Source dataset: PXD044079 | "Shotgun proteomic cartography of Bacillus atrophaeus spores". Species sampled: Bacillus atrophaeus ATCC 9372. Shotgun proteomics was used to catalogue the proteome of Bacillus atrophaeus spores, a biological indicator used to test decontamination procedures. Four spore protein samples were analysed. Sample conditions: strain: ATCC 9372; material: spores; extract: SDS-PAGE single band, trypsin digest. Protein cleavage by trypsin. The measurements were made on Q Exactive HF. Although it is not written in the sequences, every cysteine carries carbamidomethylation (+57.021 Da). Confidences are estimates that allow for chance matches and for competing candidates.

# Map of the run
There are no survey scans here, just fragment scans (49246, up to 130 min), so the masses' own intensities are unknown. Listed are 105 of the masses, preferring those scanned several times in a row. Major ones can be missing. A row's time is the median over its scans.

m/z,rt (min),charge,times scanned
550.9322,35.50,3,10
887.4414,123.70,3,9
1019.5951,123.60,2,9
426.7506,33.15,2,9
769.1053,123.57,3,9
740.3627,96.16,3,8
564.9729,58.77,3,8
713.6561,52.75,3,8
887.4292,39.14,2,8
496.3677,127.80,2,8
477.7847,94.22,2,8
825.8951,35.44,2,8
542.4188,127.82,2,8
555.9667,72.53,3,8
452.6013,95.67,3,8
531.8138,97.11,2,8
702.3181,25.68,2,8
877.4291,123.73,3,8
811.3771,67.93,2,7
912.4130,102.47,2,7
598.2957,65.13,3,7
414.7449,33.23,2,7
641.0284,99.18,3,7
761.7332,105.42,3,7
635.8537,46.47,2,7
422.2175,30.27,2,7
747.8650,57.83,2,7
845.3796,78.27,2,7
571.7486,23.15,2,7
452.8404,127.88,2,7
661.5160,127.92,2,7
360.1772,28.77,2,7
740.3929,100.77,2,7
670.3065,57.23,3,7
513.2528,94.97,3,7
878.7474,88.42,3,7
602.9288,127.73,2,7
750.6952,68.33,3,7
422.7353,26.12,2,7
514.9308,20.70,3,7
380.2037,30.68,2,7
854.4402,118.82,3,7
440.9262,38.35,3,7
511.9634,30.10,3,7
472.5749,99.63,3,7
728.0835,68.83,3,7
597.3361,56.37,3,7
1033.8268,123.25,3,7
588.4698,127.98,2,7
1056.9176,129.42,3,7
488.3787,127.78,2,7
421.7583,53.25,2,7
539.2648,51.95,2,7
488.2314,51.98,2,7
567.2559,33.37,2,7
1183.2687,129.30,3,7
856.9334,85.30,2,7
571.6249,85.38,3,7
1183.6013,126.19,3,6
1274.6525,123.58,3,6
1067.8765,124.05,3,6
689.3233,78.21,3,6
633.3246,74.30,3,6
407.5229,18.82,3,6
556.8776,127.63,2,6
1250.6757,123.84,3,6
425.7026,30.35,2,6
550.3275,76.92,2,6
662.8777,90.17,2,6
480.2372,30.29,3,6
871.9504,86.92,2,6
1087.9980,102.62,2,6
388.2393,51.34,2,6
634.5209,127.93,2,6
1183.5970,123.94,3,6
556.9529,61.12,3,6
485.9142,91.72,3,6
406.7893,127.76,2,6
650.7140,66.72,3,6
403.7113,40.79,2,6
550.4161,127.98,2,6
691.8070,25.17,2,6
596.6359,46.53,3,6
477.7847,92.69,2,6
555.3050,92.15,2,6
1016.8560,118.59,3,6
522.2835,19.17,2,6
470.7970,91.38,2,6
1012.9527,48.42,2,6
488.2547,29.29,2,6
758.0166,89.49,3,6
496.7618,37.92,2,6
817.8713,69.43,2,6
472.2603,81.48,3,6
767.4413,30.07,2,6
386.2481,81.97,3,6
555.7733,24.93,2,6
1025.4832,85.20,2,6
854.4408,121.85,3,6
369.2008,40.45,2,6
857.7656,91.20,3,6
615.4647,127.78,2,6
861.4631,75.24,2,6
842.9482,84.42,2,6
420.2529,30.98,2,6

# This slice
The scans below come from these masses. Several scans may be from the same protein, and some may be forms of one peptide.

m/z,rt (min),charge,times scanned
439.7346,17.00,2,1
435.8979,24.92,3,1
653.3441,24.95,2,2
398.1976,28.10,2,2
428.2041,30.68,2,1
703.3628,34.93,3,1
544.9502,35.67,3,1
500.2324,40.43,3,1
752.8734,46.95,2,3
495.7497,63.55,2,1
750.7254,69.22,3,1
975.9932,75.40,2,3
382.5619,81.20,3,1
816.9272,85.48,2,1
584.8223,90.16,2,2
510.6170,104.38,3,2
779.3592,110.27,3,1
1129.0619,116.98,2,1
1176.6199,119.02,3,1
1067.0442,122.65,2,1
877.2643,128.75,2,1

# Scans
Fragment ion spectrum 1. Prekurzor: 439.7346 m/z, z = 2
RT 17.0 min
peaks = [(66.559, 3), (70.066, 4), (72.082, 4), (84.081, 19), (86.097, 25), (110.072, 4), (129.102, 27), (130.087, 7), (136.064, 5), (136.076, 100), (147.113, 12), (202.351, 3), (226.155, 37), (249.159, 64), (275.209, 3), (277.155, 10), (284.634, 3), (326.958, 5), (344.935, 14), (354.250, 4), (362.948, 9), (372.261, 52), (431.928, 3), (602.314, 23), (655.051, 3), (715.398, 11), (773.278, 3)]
Peak identities:
147.11  y1 +K
275.21  y2 +K
372.26  y3 +P
602.31  y5 +DD
715.40  y6 +L
277.16  b2 +YL
129.10  y1-H2O
130.09  y1-NH3
354.25  y3-H2O
249.16  a2
226.16  int. PK
70.07  imm(P)
84.08  imm(K-NH3)
86.10  imm(L/I)
136.08  imm(Y)
Suggested sequence: YLDDPKK [99%]

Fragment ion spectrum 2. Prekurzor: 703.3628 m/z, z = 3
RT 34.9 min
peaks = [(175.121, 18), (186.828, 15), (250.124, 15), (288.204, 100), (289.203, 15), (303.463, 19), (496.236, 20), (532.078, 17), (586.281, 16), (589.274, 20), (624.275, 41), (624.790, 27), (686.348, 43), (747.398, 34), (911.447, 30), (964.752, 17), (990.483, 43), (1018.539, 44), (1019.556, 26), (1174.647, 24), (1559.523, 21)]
Peak identities:
175.12  y1 +R
288.20  y2 +L
747.40  y6
1018.54  y9 +SAI
1174.65  y11 +GV
990.48  y18^2
496.24  b9^2
589.27  b11^2 +VS
624.79  b12^2 +A
Suggested sequence: KPENEQAHGVSAITDKDLR [99%]

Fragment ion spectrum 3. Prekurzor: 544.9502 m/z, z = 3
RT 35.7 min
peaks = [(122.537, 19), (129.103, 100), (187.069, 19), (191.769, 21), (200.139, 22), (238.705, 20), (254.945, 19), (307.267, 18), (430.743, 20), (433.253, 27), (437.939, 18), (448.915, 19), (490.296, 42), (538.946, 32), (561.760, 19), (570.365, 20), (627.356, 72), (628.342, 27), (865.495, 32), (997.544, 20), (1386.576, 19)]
Peak identities:
490.30  y4
627.36  y5 +H
997.54  y8 +EQI
538.95  precursor-H2O^3
Suggested sequence: KSYGEAEQIHTITR [60%]; another sequence or form [40%]

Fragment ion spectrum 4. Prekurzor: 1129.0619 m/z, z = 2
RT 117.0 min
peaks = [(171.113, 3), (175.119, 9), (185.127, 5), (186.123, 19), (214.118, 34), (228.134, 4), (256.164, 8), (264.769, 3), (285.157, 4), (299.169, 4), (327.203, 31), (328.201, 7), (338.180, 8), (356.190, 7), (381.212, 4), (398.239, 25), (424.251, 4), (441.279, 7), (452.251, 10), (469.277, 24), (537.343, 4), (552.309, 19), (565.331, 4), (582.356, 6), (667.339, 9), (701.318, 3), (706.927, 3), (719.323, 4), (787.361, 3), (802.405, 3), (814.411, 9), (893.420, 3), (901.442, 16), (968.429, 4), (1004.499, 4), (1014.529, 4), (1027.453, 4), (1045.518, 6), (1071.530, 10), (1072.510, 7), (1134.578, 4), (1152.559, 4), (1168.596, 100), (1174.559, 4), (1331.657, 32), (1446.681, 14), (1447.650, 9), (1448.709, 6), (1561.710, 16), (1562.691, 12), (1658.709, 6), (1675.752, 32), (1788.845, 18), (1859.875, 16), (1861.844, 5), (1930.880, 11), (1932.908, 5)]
Peak identities:
175.12  y1 +R
338.18  y2 +Y
552.31  y4 +TI
667.34  y5 +D
814.41  y6 +F
901.44  y7 +S
1014.53  y8 +L
1071.53  y9 +G
1168.60  y10 +P
1331.66  y11 +Y
1446.68  y12 +D
1561.71  y13 +D
1675.75  y14 +N
1788.85  y15 +L
1859.88  y16 +A
1930.88  y17 +A
214.12  b2 +NV
327.20  b3 +L
398.24  b4 +A
469.28  b5 +A
582.36  b6 +L
1658.71  y14-NH3
381.21  b4-NH3
452.25  b5-NH3
565.33  b6-NH3
1072.51  b10-NH3
186.12  a2
441.28  a5
171.11  int. GL
185.13  int. LA
228.13  int. LN
256.16  int. LAA
299.17  int. ALN
Suggested sequence: NVLAALNDDYPGLSFDTIYR [99%]

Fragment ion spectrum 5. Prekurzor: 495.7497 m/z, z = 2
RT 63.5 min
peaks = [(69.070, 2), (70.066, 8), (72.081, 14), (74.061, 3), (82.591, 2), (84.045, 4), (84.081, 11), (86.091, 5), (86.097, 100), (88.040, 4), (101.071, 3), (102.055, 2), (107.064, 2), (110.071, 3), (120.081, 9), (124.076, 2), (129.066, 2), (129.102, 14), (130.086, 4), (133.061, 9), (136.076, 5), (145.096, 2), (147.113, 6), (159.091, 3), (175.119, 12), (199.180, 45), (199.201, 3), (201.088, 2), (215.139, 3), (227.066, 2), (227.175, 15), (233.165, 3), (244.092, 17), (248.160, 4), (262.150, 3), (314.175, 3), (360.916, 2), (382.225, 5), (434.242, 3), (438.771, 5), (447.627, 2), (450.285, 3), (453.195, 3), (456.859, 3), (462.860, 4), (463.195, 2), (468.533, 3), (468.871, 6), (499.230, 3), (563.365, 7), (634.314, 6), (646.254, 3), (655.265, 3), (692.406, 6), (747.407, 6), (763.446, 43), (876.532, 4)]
Peak identities:
147.11  y1 +K
248.16  y2 +T
434.24  y3 +W
634.31  y5 +AE
747.41  y6 +I
244.09  b2 +DQ
129.10  y1-H2O
130.09  y1-NH3
227.07  b2-NH3
88.04  a1
74.06  imm(T)
84.05  imm(E-H2O)
84.08  imm(K-NH3)
86.10  imm(L/I)
101.07  imm(Q)
102.06  imm(E)
159.09  imm(W)
Suggested sequence: DQIAEWTK [98%]
Likely interfering peptide: IIAEIFKR (2+, m/z 495.31): y1 175.12, b2 227.18, y3 450.29, y4 563.37, y5 692.41, y6 763.45, y7 876.53

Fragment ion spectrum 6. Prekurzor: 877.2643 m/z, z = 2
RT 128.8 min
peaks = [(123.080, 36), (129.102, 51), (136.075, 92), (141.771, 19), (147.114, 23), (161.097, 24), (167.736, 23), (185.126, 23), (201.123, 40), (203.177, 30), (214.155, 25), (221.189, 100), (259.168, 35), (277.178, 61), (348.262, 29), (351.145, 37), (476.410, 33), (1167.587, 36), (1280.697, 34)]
Peak identities: none made
Suggested sequence: unassigned

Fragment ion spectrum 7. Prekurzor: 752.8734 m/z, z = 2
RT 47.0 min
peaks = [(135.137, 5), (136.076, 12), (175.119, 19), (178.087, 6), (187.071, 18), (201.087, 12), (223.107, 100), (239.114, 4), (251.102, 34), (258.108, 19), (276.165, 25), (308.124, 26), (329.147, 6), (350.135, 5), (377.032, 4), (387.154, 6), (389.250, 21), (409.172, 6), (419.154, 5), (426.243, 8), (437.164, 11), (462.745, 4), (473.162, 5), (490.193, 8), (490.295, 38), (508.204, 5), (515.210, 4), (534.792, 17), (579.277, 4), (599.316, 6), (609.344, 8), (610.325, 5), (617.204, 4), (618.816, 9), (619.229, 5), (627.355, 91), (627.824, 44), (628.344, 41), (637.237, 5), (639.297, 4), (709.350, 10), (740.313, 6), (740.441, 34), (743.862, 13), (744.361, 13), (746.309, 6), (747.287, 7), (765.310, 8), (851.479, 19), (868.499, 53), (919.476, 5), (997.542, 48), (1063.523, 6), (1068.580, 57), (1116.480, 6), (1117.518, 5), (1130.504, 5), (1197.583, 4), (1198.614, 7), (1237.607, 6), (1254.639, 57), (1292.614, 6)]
Peak identities:
175.12  y1 +R
276.17  y2 +T
389.25  y3 +I
490.30  y4 +T
627.36  y5 +H
740.44  y6 +I
868.50  y7 +Q
997.54  y8 +E
1068.58  y9 +A
534.79  y9^2
599.32  y10^2 +E
1254.64  y11 +G
627.82  y11^2
709.35  y12^2 +Y
251.10  b2 +SY
308.12  b3 +G
437.16  b4 +E
508.20  b5 +A
637.24  b6 +E
765.31  b7 +Q
1116.48  b10 +IHT
609.34  y5-H2O
610.33  y5-NH3
851.48  y7-NH3
426.24  y7-NH3^2
1237.61  y11-NH3
618.82  y11-H2O^2
419.15  b4-H2O
490.19  b5-H2O
619.23  b6-H2O
747.29  b7-H2O
223.11  a2
409.17  a4
743.86  precursor-H2O^2
744.36  precursor-NH3^2
187.07  int. GE
201.09  int. EA
239.11  int. HT
258.11  int. EQ
329.15  int. AEQ
350.14  int. YGE
136.08  imm(Y)
Suggested sequence: SYGEAEQIHTITR [99%]

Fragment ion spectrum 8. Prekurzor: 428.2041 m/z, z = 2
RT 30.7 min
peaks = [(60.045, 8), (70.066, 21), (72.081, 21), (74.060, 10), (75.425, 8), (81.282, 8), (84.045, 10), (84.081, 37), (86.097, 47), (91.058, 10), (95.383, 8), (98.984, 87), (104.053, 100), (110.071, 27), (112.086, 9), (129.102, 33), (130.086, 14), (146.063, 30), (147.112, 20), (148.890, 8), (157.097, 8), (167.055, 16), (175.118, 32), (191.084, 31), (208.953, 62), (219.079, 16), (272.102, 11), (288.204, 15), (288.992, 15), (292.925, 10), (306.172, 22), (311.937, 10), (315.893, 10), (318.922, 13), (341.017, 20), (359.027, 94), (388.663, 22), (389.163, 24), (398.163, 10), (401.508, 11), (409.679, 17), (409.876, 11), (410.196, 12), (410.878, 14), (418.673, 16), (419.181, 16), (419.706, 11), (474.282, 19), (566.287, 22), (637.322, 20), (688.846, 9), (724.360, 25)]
Peak identities:
147.11  y1 +K
566.29  y6
637.32  y7 +A
724.36  y8 +S
219.08  b2 +MS
129.10  y1-H2O
130.09  y1-NH3
272.10  b3-H2O
191.08  a2
60.05  imm(S)
74.06  imm(T)
84.08  imm(K-NH3)
104.05  imm(M)
Suggested sequence: MSAGGTGFK [99%]

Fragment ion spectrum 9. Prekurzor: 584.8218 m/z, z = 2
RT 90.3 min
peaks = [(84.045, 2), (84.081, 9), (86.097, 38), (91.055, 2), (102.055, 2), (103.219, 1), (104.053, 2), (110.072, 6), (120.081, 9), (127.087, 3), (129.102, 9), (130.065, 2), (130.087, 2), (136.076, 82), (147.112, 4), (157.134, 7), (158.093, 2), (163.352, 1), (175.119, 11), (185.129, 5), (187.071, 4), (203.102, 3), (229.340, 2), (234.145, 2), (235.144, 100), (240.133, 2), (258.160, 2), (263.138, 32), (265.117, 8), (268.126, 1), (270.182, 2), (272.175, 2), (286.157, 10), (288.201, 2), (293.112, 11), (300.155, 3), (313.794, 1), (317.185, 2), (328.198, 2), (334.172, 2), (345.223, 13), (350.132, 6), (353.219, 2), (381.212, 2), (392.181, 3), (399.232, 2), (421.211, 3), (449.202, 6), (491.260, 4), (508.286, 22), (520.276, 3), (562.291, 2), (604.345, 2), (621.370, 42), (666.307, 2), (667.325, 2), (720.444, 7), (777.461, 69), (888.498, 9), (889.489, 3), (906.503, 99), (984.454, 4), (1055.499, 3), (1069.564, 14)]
Peak identities:
175.12  y1 +R
288.20  y2 +L
345.22  y3 +G
508.29  y4 +Y
621.37  y5 +L
720.44  y6 +V
777.46  y7 +G
906.50  y8 +E
1069.56  y9 +Y
263.14  b2 +VY
392.18  b3 +E
449.20  b4 +G
158.09  y1-NH3
328.20  y3-NH3
491.26  y4-NH3
604.35  y5-NH3
888.50  y8-H2O
235.14  a2
421.21  a4
187.07  int. EG
265.12  int. YE-CO
270.18  int. GVL
293.11  int. YE
350.13  int. YEG
84.05  imm(E-H2O)
86.10  imm(L/I)
102.06  imm(E)
136.08  imm(Y)
Suggested sequence: VYEGVLYGLR [99%]

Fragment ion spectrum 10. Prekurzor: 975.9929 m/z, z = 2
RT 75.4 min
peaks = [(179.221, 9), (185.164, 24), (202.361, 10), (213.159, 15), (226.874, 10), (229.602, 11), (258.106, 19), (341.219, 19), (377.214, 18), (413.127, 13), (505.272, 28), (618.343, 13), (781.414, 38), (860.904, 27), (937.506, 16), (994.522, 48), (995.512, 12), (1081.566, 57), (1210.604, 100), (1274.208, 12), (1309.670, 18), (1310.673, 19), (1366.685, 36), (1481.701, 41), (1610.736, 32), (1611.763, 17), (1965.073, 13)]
Peak identities:
377.21  y3 +TTR
505.27  y4 +Q
781.41  y6 +YI
937.51  y8 +GV
994.52  y9 +G
1081.57  y10 +S
1210.60  y11 +E
1309.67  y12 +V
1366.69  y13 +G
1481.70  y14 +N[+0.9840]
1610.74  y15 +E
213.16  b2 +LV
341.22  b3 +Q
860.90  y16-H2O^2
185.16  a2
258.11  int. QE
1310.67  y12+i
Suggested sequence: LVQEN[+0.9840]GVESGGVYIQTTR [40%]; another sequence or form [60%]

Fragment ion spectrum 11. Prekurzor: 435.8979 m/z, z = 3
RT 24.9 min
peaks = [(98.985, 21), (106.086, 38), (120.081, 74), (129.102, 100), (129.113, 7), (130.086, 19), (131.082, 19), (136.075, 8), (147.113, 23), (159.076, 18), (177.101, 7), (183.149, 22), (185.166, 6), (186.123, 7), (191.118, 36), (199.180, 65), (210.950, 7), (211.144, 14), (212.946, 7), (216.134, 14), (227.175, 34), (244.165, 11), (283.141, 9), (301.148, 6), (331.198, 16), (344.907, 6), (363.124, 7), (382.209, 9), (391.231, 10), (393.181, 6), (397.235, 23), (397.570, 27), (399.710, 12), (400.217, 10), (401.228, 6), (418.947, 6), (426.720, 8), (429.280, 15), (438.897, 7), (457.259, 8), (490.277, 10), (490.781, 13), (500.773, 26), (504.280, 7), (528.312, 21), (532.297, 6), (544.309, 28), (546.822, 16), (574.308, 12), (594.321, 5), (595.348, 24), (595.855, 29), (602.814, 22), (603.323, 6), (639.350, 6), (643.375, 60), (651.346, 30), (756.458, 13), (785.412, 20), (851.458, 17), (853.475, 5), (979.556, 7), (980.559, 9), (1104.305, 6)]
Peak identities:
147.11  y1 +K
216.13  y4^2 +NAV
528.31  y5 +P
785.41  y7 +EQ
457.26  y8^2 +K
500.77  y9^2 +S
574.31  y10^2 +F
602.81  y11^2 +G
159.08  b2 +TG
129.10  y1-H2O
130.09  y1-NH3
639.35  y6-NH3
131.08  a2
283.14  int. PNA
382.21  int. PNAV
120.08  imm(F)
Suggested sequence: TGFSKEQPNAVK [99%]

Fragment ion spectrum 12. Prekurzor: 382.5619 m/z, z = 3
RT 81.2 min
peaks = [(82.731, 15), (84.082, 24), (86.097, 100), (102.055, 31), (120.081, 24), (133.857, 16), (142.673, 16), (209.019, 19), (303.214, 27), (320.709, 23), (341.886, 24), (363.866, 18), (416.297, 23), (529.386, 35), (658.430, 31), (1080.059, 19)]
Peak identities:
303.21  y2 +RK
416.30  y3 +I
529.39  y4 +L
658.43  y5 +E
320.71  y5-H2O^2
84.08  imm(K-NH3)
86.10  imm(L/I)
102.06  imm(E)
Suggested sequence: M[+15.9949]NILELIRK [99%]

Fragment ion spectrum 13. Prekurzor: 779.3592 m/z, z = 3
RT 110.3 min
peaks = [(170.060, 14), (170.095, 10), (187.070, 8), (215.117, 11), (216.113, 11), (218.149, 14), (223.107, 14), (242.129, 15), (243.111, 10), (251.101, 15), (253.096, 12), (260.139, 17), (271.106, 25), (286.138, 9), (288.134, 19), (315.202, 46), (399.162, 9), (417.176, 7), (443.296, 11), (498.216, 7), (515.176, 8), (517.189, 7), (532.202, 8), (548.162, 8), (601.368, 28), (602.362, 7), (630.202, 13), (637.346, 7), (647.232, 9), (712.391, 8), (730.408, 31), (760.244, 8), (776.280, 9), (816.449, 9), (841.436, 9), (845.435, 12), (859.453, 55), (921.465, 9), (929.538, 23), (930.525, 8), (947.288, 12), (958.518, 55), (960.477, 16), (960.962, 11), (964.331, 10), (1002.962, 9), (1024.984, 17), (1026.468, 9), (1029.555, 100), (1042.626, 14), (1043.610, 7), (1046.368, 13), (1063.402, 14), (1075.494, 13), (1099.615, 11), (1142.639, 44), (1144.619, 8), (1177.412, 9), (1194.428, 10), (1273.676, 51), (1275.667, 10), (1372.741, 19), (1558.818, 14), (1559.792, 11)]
Peak identities:
218.15  y2 +AK
315.20  y3 +P
443.30  y4 +K
601.37  y6 +GT
730.41  y7 +E
859.45  y8 +E
958.52  y9 +V
1029.56  y10 +A
1142.64  y11 +I
1273.68  y12 +M
637.35  y12^2
1372.74  y13 +V
1558.82  y15 +GE
845.44  y16^2 +M
1024.98  y19^2 +EDD
1075.49  y20^2 +T
288.13  b2 +WT
417.18  b3 +E
532.20  b4 +D
647.23  b5 +D
964.33  b8 +MGE
1063.40  b9 +V
1194.43  b10 +M
712.39  y7-H2O
841.44  y8-H2O
399.16  b3-H2O
260.14  a2
187.07  int. GE
286.14  int. GEV
Suggested sequence: WTEDDMGEVMIAVEEGTKPAK [90%]

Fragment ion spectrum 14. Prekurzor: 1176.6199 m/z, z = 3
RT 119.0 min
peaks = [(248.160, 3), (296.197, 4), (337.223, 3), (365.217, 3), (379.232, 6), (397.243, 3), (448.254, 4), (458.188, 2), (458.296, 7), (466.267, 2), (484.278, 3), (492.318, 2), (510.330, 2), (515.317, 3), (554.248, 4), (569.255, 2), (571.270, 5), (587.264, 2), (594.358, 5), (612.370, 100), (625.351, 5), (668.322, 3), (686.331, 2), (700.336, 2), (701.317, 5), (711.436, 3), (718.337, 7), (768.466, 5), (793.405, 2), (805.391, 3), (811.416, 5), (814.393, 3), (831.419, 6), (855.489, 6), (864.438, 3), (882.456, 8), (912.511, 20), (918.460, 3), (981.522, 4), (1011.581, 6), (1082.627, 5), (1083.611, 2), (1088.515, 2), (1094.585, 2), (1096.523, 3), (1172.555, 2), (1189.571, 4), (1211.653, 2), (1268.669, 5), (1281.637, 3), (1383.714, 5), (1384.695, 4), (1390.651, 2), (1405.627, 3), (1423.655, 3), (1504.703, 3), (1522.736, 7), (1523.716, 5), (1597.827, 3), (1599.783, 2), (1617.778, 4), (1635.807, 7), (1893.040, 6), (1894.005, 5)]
Peak identities:
248.16  y2 +TK
458.30  y4 +PL
515.32  y5 +G
612.37  y6 +P
711.44  y7 +V
768.47  y8 +G
855.49  y9 +S
912.51  y10 +G
1011.58  y11 +V
1082.63  y12 +A
1211.65  y13 +E
1268.67  y14 +G
1383.71  y15 +D
1597.83  y17 +TL
1893.04  y20 +PVV
458.19  b4
571.27  b5 +I
718.34  b6 +F
831.42  b7 +I
918.46  b8 +S
1423.66  b13
1522.74  b14 +V
1635.81  b15 +I
594.36  y6-H2O
448.25  y10-NH3^2
554.25  b5-NH3
700.34  b6-H2O
701.32  b6-NH3
814.39  b7-NH3
1088.52  b10-H2O
1189.57  b11-H2O
1405.63  b13-H2O
1504.70  b14-H2O
1617.78  b15-H2O
296.20  int. PVV
365.22  int. PGPL
397.24  int. PVVT
466.27  int. PGPLT
510.33  int. PVVTL
625.35  int. PVVTLD
Suggested sequence: QAEEIFISSTTSEVIPVVTLDGEAVGSGVPGPLTK [99%]

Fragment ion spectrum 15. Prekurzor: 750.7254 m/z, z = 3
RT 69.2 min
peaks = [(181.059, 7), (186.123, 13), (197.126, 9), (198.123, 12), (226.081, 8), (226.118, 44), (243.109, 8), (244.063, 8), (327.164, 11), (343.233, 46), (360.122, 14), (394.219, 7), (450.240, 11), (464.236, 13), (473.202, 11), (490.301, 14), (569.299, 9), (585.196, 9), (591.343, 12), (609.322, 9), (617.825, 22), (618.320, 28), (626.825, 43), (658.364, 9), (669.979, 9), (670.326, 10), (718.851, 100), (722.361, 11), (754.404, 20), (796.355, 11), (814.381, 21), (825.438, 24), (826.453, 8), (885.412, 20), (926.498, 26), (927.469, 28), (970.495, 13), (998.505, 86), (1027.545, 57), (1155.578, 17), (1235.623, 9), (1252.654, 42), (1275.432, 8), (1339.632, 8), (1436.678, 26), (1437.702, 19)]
Peak identities:
343.23  y3 +PVK
490.30  y4 +F
591.34  y5 +T
754.40  y6 +Y
825.44  y7 +A
926.50  y8 +T
1027.55  y9 +T
1252.65  y11 +PQ
626.83  y11^2
394.22  b3 +KHQ
814.38  b7
927.47  b8 +L
464.24  b8^2
998.51  b9 +A
569.30  y10-H2O^2
1235.62  y11-NH3
617.83  y11-H2O^2
618.32  y11-NH3^2
197.13  int. PV
198.12  int. PQ-CO
226.12  int. PQ
327.16  int. PQT
Suggested sequence: KHQYEAGLAPQTTAYTFPVK [99%]

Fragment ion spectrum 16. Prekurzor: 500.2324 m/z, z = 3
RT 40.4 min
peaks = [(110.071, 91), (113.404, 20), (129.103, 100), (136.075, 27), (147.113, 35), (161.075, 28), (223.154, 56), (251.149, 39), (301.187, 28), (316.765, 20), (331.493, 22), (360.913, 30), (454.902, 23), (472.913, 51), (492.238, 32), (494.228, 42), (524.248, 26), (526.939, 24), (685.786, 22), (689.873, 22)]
Peak identities:
147.11  y1 +K
492.24  y4 +ETD
685.79  y11^2
129.10  y1-H2O
494.23  precursor-H2O^3
Suggested sequence: KCQLSKM[+15.9949]DETDK [50%]; another sequence or form [50%]

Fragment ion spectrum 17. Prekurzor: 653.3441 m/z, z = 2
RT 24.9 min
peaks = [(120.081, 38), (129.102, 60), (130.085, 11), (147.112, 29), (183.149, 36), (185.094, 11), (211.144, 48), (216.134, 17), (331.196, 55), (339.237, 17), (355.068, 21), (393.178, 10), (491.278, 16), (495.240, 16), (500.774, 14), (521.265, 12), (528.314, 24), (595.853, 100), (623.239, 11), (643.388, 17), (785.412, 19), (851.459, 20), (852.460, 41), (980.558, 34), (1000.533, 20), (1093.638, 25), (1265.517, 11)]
The same neutral mass as scan 11, at another charge and at about the same time. Recurring here: that scan's y1, y5, y7 and y9^2.
Peak identities:
147.11  y1 +K
528.31  y5
785.41  y7 +EQ
1000.53  y9 +SK
500.77  y9^2
393.18  b4
521.27  b5 +K
495.24  b9^2
129.10  y1-H2O
130.09  y1-NH3
120.08  imm(F)
Suggested sequence: TGFSKEQPNAVK [99%]

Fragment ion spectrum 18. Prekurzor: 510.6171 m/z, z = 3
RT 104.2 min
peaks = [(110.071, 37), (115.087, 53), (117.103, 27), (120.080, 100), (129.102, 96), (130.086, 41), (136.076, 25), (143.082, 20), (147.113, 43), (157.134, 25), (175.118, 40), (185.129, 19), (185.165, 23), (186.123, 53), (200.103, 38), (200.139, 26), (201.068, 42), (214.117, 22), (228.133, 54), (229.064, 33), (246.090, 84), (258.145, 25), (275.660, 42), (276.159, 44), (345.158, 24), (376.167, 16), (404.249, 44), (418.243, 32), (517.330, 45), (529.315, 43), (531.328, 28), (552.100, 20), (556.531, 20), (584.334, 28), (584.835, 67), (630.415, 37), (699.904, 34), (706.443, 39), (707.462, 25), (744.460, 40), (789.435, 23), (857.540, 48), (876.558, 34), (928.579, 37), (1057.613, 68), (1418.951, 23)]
Peak identities:
147.11  y1 +K
404.25  y3 +KE
517.33  y4 +L
630.42  y5 +L
744.46  y6 +N
857.54  y7 +L
928.58  y8 +A
1057.61  y9 +E
529.32  y9^2
699.90  y12^2 +NVQ
246.09  b2 +MN
345.16  b3 +V
129.10  y1-H2O
130.09  y1-NH3
258.15  y2-H2O
584.33  y10-H2O^2
584.84  y10-NH3^2
229.06  b2-NH3
157.13  int. AL-CO
185.13  int. AL
186.12  int. NV-CO
200.14  int. VQ-CO
214.12  int. NV
228.13  int. VQ
Suggested sequence: MNVQEALNLLKEK [99%]

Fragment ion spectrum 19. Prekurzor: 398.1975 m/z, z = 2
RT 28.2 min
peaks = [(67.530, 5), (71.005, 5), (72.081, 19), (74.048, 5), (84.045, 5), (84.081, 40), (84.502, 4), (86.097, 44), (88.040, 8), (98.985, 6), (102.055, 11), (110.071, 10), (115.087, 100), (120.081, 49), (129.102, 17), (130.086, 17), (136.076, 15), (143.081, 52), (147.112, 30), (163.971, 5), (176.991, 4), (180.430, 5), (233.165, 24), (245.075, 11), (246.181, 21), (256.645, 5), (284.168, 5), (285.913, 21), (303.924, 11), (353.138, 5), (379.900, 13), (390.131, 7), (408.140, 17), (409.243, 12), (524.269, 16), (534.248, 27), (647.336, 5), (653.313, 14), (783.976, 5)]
Peak identities:
147.11  y1 +K
246.18  y2 +V
409.24  y3 +Y
524.27  y4 +D
653.31  y5 +E
143.08  b2 +AA
129.10  y1-H2O
130.09  y1-NH3
115.09  a2
245.08  int. ED
390.13  int. EDY-H2O
408.14  int. EDY
72.08  imm(V)
84.05  imm(E-H2O)
84.08  imm(K-NH3)
88.04  imm(D)
102.06  imm(E)
136.08  imm(Y)
Suggested sequence: AAEDYVK [99%]

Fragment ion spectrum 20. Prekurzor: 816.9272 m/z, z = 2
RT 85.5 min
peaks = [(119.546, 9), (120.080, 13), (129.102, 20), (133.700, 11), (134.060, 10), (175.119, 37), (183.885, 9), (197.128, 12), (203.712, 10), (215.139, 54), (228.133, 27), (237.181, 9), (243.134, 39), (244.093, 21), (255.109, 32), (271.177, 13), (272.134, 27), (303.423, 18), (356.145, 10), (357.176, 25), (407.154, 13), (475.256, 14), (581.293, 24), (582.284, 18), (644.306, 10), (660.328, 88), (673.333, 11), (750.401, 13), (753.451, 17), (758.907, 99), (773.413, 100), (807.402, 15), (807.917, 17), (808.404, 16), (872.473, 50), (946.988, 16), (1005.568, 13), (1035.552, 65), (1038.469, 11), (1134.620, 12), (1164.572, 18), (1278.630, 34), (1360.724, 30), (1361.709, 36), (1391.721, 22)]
Peak identities: none made
Suggested sequence: unassigned

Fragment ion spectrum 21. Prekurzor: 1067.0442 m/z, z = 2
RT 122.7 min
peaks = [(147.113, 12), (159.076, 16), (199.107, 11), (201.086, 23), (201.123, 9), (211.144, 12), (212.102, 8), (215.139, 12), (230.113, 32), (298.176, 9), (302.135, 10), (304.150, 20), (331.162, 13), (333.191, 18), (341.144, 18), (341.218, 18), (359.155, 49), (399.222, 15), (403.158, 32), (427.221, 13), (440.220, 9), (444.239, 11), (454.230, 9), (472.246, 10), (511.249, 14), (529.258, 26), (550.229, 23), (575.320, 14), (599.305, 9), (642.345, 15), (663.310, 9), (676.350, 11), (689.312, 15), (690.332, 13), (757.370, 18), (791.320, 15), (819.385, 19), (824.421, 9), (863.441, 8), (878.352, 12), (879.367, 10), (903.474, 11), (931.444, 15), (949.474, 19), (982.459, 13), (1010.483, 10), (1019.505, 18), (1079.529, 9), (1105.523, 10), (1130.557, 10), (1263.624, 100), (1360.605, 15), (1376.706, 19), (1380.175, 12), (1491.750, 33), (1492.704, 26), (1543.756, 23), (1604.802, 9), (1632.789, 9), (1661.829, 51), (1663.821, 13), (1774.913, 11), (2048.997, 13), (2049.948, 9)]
Peak identities:
147.11  y1 +K
333.19  y2 +W
575.32  y4 +LE
819.39  y6 +ED
1019.51  y8 +SI
1263.62  y10 +PF
1376.71  y11 +L
1491.75  y12 +D
1604.80  y13 +I
1661.83  y14 +G
1774.91  y15 +I
159.08  b2 +SA
230.11  b3 +A
359.16  b4 +E
472.25  b5 +I
529.26  b6 +G
642.35  b7 +I
757.37  b8 +D
212.10  b3-H2O
341.14  b4-H2O
454.23  b5-H2O
511.25  b6-H2O
331.16  a4
201.09  int. AE
201.12  int. SI
211.14  int. LP
399.22  int. IGID
689.31  int. PFSIED
Suggested sequence: SAAEIGIDLPFSIEDLEWK [99%]

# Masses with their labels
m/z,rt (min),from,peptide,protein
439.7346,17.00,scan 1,YLDDPKK,Glycine betaine ABC transporter glycine betaine-binding lipoprotein (A0ABM5M467)
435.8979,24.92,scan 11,TGFSKEQPNAVK,Glycine betaine ABC transporter glycine betaine-binding lipoprotein (A0ABM5M467)
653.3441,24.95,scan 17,TGFSKEQPNAVK,Glycine betaine ABC transporter glycine betaine-binding lipoprotein (A0ABM5M467)
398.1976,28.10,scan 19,AAEDYVK,Glycine betaine ABC transporter glycine betaine-binding lipoprotein (A0ABM5M467)
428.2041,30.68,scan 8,MSAGGTGFK,argH
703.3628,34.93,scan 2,KPENEQAHGVSAITDKDLR,D-alanine aminotransferase (A0ABN3Z7J8)
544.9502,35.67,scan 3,KSYGEAEQIHTITR (uncertain),"Glycine betaine ABC transporter glycine betaine-binding lipoprotein (A0ABM5M467), if the peptide is right"
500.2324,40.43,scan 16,KCQLSKM[+15.9949]DETDK (uncertain),"Cell wall endopeptidase (A0ABN3Z7I6), if the peptide is right"
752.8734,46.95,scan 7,SYGEAEQIHTITR,Glycine betaine ABC transporter glycine betaine-binding lipoprotein (A0ABM5M467)
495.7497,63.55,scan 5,DQIAEWTK,Glycine betaine ABC transporter glycine betaine-binding lipoprotein (A0ABM5M467)
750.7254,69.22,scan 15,KHQYEAGLAPQTTAYTFPVK,D-alanine aminotransferase (A0ABN3Z7J8)
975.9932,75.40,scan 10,LVQEN[+0.9840]GVESGGVYIQTTR (only a guess),"D-alanine aminotransferase (A0ABN3Z7J8), if the peptide is right"
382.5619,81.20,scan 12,M[+15.9949]NILELIRK,D-alanine aminotransferase (A0ABN3Z7J8)
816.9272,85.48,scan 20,not assigned,-
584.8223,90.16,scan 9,VYEGVLYGLR,D-alanine aminotransferase (A0ABN3Z7J8)
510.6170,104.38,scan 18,MNVQEALNLLKEK,Transcriptional regulator (Fur family) protein (A0ABM5LYT6)
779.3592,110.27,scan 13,WTEDDMGEVMIAVEEGTKPAK,Glycine betaine ABC transporter glycine betaine-binding lipoprotein (A0ABM5M467)
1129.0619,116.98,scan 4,NVLAALNDDYPGLSFDTIYR,Transcriptional regulator (Fur family) protein (A0ABM5LYT6)
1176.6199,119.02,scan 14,QAEEIFISSTTSEVIPVVTLDGEAVGSGVPGPLTK,D-alanine aminotransferase (A0ABN3Z7J8)
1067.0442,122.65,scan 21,SAAEIGIDLPFSIEDLEWK,D-alanine aminotransferase (A0ABN3Z7J8)
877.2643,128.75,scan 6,not assigned,-

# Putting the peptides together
- Scans 1, 5, 7, 11, 13, 17 and 19: 6 peptides of Glycine betaine ABC transporter glycine betaine-binding lipoprotein (BATR1942_20145, A0ABM5M467). These scans cover residues 106-137, 144-171 and 175-182 of its 293 residues. Scan 3 may belong here too.
- Scans 2, 9, 12, 14, 15 and 21: 6 peptides of D-alanine aminotransferase (BATR1942_02460, A0ABN3Z7J8). These scans cover residues 36-45, 54-72, 99-137, 206-214 and 231-265 of its 284 residues. Scan 10 may belong here too.
- Scans 4 and 18: 2 peptides of Transcriptional regulator (Fur family) protein (BATR1942_10860, A0ABM5LYT6). These scans cover residues 1-13 and 39-58 of its 145 residues.